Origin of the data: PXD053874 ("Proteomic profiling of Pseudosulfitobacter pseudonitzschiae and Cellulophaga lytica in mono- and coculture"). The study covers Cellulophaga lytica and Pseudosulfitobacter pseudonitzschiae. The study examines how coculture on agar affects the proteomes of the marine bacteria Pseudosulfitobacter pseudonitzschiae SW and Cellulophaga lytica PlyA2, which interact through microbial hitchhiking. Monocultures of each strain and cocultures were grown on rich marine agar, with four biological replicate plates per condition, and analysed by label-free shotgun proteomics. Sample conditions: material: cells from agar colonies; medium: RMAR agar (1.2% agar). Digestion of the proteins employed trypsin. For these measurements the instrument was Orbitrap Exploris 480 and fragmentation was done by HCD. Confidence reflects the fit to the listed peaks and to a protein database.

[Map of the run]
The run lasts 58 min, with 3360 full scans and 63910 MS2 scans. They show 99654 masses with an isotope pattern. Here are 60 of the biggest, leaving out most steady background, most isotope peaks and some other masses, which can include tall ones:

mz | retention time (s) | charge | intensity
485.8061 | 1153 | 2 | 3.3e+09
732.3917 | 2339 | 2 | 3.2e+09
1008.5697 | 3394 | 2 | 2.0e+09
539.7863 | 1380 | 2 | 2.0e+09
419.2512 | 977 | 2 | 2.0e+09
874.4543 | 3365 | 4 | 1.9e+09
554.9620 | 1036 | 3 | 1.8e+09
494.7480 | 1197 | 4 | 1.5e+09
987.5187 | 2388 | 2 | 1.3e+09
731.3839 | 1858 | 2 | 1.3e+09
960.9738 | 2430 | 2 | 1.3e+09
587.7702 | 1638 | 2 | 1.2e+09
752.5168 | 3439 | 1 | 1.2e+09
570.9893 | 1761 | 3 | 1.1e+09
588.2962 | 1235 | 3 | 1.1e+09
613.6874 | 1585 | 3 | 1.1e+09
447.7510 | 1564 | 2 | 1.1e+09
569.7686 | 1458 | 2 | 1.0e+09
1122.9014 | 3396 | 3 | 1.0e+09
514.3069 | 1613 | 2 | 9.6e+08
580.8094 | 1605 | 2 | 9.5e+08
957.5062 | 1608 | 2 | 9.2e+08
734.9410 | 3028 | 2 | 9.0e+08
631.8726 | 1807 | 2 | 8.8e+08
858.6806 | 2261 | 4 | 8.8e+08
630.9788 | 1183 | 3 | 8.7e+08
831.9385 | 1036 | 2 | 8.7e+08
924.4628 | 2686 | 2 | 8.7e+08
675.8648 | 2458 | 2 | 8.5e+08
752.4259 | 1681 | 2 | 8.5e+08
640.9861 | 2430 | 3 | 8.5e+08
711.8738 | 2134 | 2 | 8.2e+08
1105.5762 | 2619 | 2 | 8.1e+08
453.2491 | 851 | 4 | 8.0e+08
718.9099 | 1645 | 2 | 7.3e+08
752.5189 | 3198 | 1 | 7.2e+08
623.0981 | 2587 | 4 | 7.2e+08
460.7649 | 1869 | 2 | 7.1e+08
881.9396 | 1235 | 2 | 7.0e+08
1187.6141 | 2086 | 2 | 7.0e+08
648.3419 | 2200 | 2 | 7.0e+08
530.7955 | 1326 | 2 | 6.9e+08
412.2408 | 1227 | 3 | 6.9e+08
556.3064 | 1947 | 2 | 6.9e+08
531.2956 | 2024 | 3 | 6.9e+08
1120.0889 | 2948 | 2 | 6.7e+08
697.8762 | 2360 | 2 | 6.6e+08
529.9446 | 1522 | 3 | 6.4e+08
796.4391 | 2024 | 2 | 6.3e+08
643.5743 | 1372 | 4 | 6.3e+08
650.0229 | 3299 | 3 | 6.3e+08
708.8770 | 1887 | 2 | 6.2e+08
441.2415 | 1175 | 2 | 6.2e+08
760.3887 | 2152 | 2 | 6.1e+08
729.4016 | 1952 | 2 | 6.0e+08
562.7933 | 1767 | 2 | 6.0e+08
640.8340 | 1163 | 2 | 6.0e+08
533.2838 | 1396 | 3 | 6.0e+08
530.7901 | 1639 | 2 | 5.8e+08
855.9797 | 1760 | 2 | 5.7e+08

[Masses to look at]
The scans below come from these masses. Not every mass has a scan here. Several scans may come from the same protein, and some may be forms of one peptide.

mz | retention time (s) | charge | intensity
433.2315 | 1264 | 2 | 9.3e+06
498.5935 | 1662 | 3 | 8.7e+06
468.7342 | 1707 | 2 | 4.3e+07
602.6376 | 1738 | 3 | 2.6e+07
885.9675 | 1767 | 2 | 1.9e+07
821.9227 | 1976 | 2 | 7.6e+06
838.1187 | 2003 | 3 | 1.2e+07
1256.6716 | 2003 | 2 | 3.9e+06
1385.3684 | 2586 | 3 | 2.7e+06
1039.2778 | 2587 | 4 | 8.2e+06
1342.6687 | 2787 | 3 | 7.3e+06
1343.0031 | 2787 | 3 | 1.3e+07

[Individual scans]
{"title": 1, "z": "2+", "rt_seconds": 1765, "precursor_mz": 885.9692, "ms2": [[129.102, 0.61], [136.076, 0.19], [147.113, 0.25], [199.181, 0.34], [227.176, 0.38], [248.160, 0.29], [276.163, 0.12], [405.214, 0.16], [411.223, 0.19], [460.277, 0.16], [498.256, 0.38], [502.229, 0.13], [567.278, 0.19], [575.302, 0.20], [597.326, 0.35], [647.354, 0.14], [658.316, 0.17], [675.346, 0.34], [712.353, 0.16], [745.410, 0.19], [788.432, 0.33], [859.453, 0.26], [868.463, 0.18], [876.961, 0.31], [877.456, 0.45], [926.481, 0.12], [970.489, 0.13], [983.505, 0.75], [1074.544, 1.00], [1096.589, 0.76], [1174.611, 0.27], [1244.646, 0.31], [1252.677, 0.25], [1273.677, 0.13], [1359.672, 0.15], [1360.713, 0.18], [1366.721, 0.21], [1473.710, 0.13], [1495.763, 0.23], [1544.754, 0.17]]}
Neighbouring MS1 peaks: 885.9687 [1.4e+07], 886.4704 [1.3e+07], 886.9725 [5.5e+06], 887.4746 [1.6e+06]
Matches: {"KFENGVIGTLDVSYTK": 0.99}
Protein: TonB-dependent receptor plug (Celly_0308, F0RHN4)
Fragment matches: 147.113 y1 | 248.160 y2 | 411.223 y3 | 498.256 y4 | 597.326 y5 | 712.353 y6 | 926.481 y8 | 983.505 y9 | 1096.589 y10 | 1252.677 y12 | 1366.721 y13 | 1495.763 y14 | 405.214 b3 | 675.346 b6 | 788.432 b7 | 1174.611 b11 | 1273.677 b12 | 1360.713 b13 | 129.102 y1-18 | 502.229 b4-17 | 658.316 b6-17 | 647.354 a6 | 876.961 p-18^2 | 877.456 p-17^2 | 136.076 imm Y

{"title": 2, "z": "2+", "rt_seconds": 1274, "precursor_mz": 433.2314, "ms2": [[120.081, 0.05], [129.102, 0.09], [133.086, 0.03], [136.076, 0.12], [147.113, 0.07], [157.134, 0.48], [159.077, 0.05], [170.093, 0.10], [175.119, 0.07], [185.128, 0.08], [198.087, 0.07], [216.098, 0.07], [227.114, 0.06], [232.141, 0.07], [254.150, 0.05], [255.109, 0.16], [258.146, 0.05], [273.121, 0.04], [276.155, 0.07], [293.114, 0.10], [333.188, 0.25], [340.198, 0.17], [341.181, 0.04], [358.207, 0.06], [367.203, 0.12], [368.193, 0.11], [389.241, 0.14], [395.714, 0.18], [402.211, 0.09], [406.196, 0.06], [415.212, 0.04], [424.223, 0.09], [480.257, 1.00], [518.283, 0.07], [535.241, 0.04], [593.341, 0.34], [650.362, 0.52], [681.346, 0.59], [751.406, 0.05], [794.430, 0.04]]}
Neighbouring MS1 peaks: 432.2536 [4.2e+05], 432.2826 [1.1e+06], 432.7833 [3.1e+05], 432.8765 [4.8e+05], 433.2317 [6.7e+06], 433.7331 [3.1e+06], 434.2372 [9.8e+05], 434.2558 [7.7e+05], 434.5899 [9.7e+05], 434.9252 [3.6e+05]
Matches: {"GGTGLFTGR": 0.99}
Protein: TonB-dependent receptor plug (Celly_0308, F0RHN4)
Fragment matches: 175.119 y1 | 232.141 y2 | 333.188 y3 | 480.257 y4 | 593.341 y5 | 650.362 y6 | 751.406 y7 | 216.098 b3 | 273.121 b4 | 367.203 y7-18^2 | 395.714 y8-18^2 | 198.087 b3-18 | 255.109 b4-18 | 368.193 b5-18 | 424.223 p-18^2 | 159.077 GT internal | 120.081 imm F

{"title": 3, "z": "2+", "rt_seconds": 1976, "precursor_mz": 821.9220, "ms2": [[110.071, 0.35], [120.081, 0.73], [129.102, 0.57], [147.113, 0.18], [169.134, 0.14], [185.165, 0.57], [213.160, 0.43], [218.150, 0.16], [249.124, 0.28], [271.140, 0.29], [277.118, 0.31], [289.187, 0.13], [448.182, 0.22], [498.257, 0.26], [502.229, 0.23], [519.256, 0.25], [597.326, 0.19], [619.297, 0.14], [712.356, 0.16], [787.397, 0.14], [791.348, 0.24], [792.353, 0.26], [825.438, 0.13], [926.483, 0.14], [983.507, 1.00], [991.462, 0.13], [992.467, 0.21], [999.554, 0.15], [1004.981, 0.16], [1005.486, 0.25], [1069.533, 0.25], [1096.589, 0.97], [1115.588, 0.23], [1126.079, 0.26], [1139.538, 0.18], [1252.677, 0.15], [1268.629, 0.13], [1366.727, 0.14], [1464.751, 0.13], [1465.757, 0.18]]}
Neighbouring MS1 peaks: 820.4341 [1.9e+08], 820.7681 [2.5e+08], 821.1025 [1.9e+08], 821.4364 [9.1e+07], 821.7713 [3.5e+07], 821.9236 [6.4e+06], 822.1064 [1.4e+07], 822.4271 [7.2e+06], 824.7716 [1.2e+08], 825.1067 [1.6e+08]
Against scan 1, the neutral mass is about 128.09 Da lighter. Shared peaks include that scan's y4, y5, y6, y8, y9, y10, y12 and y13. Moved by the same mass: scan 1's b3 to 277.118 (b2 here).
Matches: {"FENGVIGTLDVSYTK": 0.99}
Protein: TonB-dependent receptor plug (Celly_0308, F0RHN4)
Fragment matches: 147.113 y1 | 498.257 y4 | 597.326 y5 | 712.356 y6 | 825.438 y7 | 926.483 y8 | 983.507 y9 | 1096.589 y10 | 1252.677 y12 | 1366.727 y13 | 277.118 b2 | 448.182 b4 | 129.102 y1-18 | 249.124 a2 | 185.165 VI-28 internal | 213.160 VI internal | 271.140 NGV internal | 120.081 imm F

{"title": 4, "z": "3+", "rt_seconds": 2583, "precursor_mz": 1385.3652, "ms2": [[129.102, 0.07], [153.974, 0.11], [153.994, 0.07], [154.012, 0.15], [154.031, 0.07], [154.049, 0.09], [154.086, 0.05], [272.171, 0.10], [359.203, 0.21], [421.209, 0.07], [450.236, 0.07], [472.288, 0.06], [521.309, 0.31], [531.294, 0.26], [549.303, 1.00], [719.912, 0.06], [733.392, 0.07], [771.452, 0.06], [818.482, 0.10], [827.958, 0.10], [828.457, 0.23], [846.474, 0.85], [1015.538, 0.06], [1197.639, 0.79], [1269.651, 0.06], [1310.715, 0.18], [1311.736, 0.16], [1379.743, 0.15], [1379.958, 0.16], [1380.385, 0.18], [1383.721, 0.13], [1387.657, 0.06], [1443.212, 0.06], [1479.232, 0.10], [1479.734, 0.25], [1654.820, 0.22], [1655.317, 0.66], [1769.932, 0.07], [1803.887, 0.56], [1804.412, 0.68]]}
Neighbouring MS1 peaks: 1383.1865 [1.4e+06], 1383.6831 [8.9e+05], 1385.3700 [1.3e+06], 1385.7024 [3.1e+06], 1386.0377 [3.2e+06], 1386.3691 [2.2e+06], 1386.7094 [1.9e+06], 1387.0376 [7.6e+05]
Matches: {"KGTYVPSIPYYNPETGEEVFIDSEKLPSNQWLISPR": 0.90}
Protein: TonB-dependent receptor plug (Celly_0308, F0RHN4)
Fragment matches: 272.171 y2 | 359.203 y3 | 472.288 y4 | 771.452 y6 | 1197.639 y10 | 1310.715 y11 | 719.912 y12^2 | 827.958 y14^2 | 1769.932 y15 | 1015.538 y17^2 | 1443.212 y25^2 | 1654.820 y28^2 | 450.236 b4 | 549.303 b5 | 733.392 b7 | 846.474 b8 | 1269.651 b11 | 1479.232 b26^2 | 531.294 b5-18 | 828.457 b8-18 | 521.309 a5 | 818.482 a8 | 421.209 GTYV internal | 1479.734 b26^2 M+1 | 1655.317 y28^2 M+1

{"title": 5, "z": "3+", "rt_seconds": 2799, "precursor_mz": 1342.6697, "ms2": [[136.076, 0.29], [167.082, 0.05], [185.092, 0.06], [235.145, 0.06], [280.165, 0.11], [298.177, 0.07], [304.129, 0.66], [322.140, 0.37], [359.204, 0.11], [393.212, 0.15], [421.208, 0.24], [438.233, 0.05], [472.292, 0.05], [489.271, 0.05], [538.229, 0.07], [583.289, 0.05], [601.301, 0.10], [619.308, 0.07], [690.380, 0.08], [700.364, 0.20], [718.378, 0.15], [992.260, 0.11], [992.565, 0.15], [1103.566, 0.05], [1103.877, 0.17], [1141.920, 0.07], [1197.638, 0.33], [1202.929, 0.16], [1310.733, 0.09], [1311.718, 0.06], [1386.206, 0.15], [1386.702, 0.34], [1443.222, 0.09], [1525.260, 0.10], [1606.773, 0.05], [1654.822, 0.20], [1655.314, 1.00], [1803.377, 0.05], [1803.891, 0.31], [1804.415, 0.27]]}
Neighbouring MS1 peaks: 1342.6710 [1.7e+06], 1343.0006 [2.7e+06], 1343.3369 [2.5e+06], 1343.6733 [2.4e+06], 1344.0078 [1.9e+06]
Against scan 4, this peptide measures about 128.09 Da lighter. Recurring here: that scan's y3, y4, y10, y11, y25^2 and y28^2. Moved by the same mass: scan 4's b5 to 421.208 (b4 here), b8 to 718.378 (b7 here).
Matches: {"GTYVPSIPYYNPETGEEVFIDSEKLPSNQWLISPR": 0.90}
Protein: TonB-dependent receptor plug (Celly_0308, F0RHN4)
Fragment matches: 359.204 y3 | 472.292 y4 | 1197.638 y10 | 1310.733 y11 | 1386.206 y24^2 | 1443.222 y25^2 | 1654.822 y28^2 | 1803.377 y31^2 | 322.140 b3 | 421.208 b4 | 718.378 b7 | 304.129 b3-18 | 700.364 b7-18 | 393.212 a4 | 690.380 a7 | 167.082 PS-18 internal | 185.092 PS internal | 280.165 PSI-18 internal | 298.177 PSI internal | 489.271 EVFI internal | 538.229 PYYN internal | 136.076 imm Y | 1386.702 y24^2 M+1

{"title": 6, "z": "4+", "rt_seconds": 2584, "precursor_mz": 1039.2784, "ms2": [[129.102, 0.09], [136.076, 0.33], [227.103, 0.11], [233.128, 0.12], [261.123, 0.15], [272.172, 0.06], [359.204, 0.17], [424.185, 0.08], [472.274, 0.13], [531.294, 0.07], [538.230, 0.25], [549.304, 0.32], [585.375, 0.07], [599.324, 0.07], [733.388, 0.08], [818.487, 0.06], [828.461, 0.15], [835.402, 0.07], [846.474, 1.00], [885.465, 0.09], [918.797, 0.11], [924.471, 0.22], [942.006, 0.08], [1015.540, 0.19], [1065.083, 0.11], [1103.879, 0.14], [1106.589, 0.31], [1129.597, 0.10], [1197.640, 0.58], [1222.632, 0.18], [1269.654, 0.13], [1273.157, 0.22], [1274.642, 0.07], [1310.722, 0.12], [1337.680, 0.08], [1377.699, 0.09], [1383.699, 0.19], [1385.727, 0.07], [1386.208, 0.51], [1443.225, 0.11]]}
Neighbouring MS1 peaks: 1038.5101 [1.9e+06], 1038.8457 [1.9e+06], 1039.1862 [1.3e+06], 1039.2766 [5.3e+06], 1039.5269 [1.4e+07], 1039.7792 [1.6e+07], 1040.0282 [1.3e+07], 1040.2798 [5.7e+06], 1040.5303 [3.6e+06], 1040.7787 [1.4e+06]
Same neutral mass as scan 4, in a different charge state and at about the same time. The peaks in common include scan 4's b8, b11, y2, y3, y10, y11, y17^2 and y25^2.
Matches: {"KGTYVPSIPYYNPETGEEVFIDSEKLPSNQWLISPR": 0.99}
Protein: TonB-dependent receptor plug (Celly_0308, F0RHN4)
Fragment matches: 272.172 y2 | 359.204 y3 | 585.375 y5 | 1197.640 y10 | 599.324 y10^2 | 1310.722 y11 | 885.465 y15^2 | 942.006 y16^2 | 1015.540 y17^2 | 1065.083 y18^2 | 1129.597 y19^2 | 1222.632 y21^2 | 1273.157 y22^2 | 1337.680 y23^2 | 1386.208 y24^2 | 924.471 y24^3 | 1443.225 y25^2 | 549.304 b5 | 733.388 b7 | 846.474 b8 | 1106.589 b10 | 1269.654 b11 | 1383.699 b12 | 1377.699 y24-17^2 | 531.294 b5-18 | 828.461 b8-18 | 227.103 PE internal | 233.128 PY-28 internal | 261.123 PY internal | 424.185 PYY internal | 538.230 PYYN internal | 136.076 imm Y

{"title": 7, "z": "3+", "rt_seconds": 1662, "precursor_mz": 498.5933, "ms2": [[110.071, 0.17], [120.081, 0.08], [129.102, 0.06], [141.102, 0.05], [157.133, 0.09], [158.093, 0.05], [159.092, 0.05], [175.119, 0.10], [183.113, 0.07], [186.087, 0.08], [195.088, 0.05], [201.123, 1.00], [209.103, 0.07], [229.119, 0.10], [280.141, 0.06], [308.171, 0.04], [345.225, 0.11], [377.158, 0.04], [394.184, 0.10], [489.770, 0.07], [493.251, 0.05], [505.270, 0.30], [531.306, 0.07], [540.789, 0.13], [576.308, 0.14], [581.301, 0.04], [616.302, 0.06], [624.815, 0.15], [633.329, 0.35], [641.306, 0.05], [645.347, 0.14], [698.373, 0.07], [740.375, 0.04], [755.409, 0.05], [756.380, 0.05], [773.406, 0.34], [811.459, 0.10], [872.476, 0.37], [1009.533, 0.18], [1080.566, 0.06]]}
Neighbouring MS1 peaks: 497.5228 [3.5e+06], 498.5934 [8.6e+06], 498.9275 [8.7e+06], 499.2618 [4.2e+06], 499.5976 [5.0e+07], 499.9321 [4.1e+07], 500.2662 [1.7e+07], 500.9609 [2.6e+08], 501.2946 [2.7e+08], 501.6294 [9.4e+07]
Matches: {"DLNAAHVQNWGLR": 0.99}
Protein: TonB-dependent receptor plug (Celly_0308, F0RHN4)
Fragment matches: 175.119 y1 | 345.225 y3 | 531.306 y4 | 645.347 y5 | 773.406 y6 | 872.476 y7 | 1009.533 y8 | 505.270 y8^2 | 1080.566 y9 | 540.789 y9^2 | 576.308 y10^2 | 633.329 y11^2 | 229.119 b2 | 158.093 y1-17 | 756.380 y6-17 | 624.815 y11-17^2 | 201.123 a2 | 186.087 NA internal | 209.103 AH internal | 280.141 AAH internal | 308.171 AHV internal | 394.184 NAAH internal | 110.071 imm H | 159.092 imm W

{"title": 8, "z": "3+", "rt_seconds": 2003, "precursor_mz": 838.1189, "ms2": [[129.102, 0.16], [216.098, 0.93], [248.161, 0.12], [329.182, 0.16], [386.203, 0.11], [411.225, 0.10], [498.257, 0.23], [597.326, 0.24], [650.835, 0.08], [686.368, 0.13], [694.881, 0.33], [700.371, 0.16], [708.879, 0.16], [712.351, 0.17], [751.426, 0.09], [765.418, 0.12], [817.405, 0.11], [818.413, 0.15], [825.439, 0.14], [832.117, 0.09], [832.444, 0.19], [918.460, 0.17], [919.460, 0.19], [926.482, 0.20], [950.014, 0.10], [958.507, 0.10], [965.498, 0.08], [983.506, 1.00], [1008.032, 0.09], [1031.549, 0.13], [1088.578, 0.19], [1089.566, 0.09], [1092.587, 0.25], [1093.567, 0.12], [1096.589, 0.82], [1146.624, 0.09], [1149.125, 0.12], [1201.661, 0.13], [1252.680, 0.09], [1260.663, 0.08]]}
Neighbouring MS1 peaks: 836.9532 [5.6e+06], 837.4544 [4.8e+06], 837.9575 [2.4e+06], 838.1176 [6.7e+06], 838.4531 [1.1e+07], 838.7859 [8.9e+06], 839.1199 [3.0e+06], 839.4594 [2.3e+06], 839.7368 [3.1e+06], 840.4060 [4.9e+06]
Against scan 1, this peptide measures about 741.41 Da heavier. Shared peaks include that scan's y3, y4, y5, y6, y8, y9, y10 and y12. Shifted by that mass: that scan's b3 to 1146.624 (b10 here).
Matches: {"TNLGLDKKFENGVIGTLDVSYTK": 0.99}
Protein: TonB-dependent receptor plug (Celly_0308, F0RHN4)
Fragment matches: 248.161 y2 | 411.225 y3 | 498.257 y4 | 597.326 y5 | 712.351 y6 | 825.439 y7 | 926.482 y8 | 983.506 y9 | 1096.589 y10 | 1252.680 y12 | 950.014 y17^2 | 1092.587 y20^2 | 1149.125 y21^2 | 216.098 b2 | 329.182 b3 | 386.203 b4 | 1146.624 b10 | 1260.663 b11 | 708.879 b13^2 | 765.418 b14^2 | 958.507 b18^2 | 129.102 y1-18 | 965.498 y9-18 | 650.835 b12-17^2 | 700.371 b13-17^2 | 832.117 p-18^3 | 832.444 p-17^3

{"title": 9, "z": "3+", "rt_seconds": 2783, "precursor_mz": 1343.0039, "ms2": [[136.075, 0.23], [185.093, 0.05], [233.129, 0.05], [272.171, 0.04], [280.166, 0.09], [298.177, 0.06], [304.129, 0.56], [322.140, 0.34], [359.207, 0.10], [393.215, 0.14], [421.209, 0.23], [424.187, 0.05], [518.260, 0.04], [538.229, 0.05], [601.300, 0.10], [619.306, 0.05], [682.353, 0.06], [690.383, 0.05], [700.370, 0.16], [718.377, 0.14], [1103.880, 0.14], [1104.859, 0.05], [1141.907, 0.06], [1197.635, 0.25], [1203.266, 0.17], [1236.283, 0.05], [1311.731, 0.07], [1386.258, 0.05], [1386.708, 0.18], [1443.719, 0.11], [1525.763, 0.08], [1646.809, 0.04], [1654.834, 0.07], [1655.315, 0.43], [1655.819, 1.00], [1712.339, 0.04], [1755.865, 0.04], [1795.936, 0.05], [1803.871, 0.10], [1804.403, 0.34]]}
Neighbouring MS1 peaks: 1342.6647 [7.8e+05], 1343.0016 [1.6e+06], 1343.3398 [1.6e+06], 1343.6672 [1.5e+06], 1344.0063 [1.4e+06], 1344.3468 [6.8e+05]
Matches: unassigned

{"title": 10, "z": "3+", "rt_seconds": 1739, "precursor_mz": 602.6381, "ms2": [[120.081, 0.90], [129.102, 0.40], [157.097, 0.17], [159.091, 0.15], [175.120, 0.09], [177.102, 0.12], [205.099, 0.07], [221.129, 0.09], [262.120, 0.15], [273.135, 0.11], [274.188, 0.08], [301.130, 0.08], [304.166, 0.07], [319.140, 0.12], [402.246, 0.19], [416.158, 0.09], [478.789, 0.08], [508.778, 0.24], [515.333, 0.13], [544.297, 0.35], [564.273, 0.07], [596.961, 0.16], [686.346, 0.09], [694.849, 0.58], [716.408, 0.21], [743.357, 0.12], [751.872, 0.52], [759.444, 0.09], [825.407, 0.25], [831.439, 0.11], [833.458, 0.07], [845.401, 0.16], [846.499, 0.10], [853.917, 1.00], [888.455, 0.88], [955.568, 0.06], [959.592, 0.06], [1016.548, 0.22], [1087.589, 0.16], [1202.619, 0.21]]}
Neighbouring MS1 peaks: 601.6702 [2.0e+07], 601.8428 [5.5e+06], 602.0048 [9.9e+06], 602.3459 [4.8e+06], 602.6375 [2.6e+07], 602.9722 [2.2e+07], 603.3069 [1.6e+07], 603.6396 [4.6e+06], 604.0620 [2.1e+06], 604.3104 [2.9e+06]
Matches: {"VGFNWDAKGDNSLQVR": 0.99}
Protein: TonB-dependent receptor plug (Celly_0308, F0RHN4)
Fragment matches: 175.120 y1 | 274.188 y2 | 402.246 y3 | 515.333 y4 | 716.408 y6 | 831.439 y7 | 888.455 y8 | 1016.548 y9 | 508.778 y9^2 | 1087.589 y10 | 544.297 y10^2 | 1202.619 y11 | 694.849 y12^2 | 751.872 y13^2 | 825.407 y14^2 | 853.917 y15^2 | 157.097 b2 | 304.166 b3 | 686.346 y12-17^2 | 743.357 y13-17^2 | 845.401 y15-17^2 | 129.102 a2 | 596.961 p-17^3 | 177.102 GF-28 internal | 205.099 GF internal | 262.120 FN internal | 273.135 NW-28 internal | 301.130 NW internal | 319.140 GFN internal | 416.158 NWD internal | 120.081 imm F | 159.091 imm W

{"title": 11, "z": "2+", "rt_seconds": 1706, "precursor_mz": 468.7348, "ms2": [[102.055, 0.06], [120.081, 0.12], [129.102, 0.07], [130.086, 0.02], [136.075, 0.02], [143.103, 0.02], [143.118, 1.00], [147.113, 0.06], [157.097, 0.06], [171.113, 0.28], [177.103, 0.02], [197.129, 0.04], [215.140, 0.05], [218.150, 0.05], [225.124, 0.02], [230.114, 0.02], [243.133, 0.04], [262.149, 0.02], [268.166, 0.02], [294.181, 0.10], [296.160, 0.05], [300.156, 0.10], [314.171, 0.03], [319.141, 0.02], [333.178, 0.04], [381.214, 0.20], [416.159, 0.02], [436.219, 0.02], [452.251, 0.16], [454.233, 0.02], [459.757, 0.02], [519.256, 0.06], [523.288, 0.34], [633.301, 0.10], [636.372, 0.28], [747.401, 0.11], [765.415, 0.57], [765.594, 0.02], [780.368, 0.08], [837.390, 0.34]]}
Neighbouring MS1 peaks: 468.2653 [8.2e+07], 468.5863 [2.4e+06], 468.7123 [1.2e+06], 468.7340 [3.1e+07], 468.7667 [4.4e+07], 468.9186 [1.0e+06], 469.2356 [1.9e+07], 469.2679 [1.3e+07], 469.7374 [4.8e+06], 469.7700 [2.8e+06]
Relative to scan 10, this peptide measures about 869.44 Da lighter. Shared peaks include that scan's b2. Moved by the same mass: that scan's y9 to 147.113 (y1 here), y10 to 218.150 (y2 here), y11 to 333.178 (y3 here).
Matches: {"VGFNWDAK": 0.99}
Protein: TonB-dependent receptor plug (Celly_0308, F0RHN4)
Fragment matches: 147.113 y1 | 218.150 y2 | 333.178 y3 | 519.256 y4 | 633.301 y5 | 780.368 y6 | 837.390 y7 | 157.097 b2 | 130.086 y1-17 | 129.102 a2 | 319.141 GFN internal | 416.159 NWD internal | 120.081 imm F
Likely co-fragmented peptide: GIELAASFK/2 at m/z 468.27, with 171.113 b2 | 294.181 y2 | 300.156 b3 | 381.214 y3 | 452.251 y4 | 523.288 y5 | 636.372 y6 | 765.415 y7

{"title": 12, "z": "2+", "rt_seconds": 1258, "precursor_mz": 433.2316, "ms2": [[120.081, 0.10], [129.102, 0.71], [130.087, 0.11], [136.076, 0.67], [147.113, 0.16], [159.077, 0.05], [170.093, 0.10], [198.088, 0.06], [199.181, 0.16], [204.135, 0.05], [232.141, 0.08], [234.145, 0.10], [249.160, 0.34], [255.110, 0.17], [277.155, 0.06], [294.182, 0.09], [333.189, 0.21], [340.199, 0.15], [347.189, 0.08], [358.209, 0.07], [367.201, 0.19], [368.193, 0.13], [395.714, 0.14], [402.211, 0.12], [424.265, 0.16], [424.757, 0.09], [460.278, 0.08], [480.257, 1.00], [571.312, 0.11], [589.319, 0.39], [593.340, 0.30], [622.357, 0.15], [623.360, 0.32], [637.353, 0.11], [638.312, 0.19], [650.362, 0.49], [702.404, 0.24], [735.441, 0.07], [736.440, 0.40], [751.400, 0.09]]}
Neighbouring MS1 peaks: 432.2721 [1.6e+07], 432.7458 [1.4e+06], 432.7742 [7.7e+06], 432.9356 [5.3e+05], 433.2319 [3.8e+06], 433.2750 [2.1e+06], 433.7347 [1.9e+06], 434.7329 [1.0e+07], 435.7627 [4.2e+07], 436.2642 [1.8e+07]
The same precursor as scan 2 and at about the same time. Recurring here: scan 2's y2, y3, y4, y5 and y6.
Matches: {"GGTGLFTGR": 0.99}
Protein: TonB-dependent receptor plug (Celly_0308, F0RHN4)
Fragment matches: 232.141 y2 | 333.189 y3 | 480.257 y4 | 593.340 y5 | 650.362 y6 | 367.201 y7-18^2 | 395.714 y8-18^2 | 198.088 b3-18 | 255.110 b4-18 | 368.193 b5-18 | 120.081 imm F

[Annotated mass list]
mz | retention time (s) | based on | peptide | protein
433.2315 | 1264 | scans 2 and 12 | GGTGLFTGR | TonB-dependent receptor plug (F0RHN4)
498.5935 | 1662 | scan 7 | DLNAAHVQNWGLR | TonB-dependent receptor plug (F0RHN4)
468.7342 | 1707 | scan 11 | VGFNWDAK | TonB-dependent receptor plug (F0RHN4)
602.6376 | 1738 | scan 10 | VGFNWDAKGDNSLQVR | TonB-dependent receptor plug (F0RHN4)
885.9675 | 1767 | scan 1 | KFENGVIGTLDVSYTK | TonB-dependent receptor plug (F0RHN4)
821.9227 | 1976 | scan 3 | FENGVIGTLDVSYTK | TonB-dependent receptor plug (F0RHN4)
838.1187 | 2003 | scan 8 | TNLGLDKKFENGVIGTLDVSYTK | TonB-dependent receptor plug (F0RHN4)
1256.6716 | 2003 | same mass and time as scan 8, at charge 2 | TNLGLDKKFENGVIGTLDVSYTK | TonB-dependent receptor plug (F0RHN4)
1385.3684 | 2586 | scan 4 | KGTYVPSIPYYNPETGEEVFIDSEKLPSNQWLISPR | TonB-dependent receptor plug (F0RHN4)
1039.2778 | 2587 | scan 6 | KGTYVPSIPYYNPETGEEVFIDSEKLPSNQWLISPR | TonB-dependent receptor plug (F0RHN4)
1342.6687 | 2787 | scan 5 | GTYVPSIPYYNPETGEEVFIDSEKLPSNQWLISPR | TonB-dependent receptor plug (F0RHN4)
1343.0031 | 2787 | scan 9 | unassigned | -

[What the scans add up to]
- Scans 1, 2, 3, 4, 5, 6, 7, 8, 10, 11 and 12: 9 peptides of TonB-dependent receptor plug (Celly_0308, F0RHN4). These scans cover residues 618-678 and 711-746 of its 1051 residues.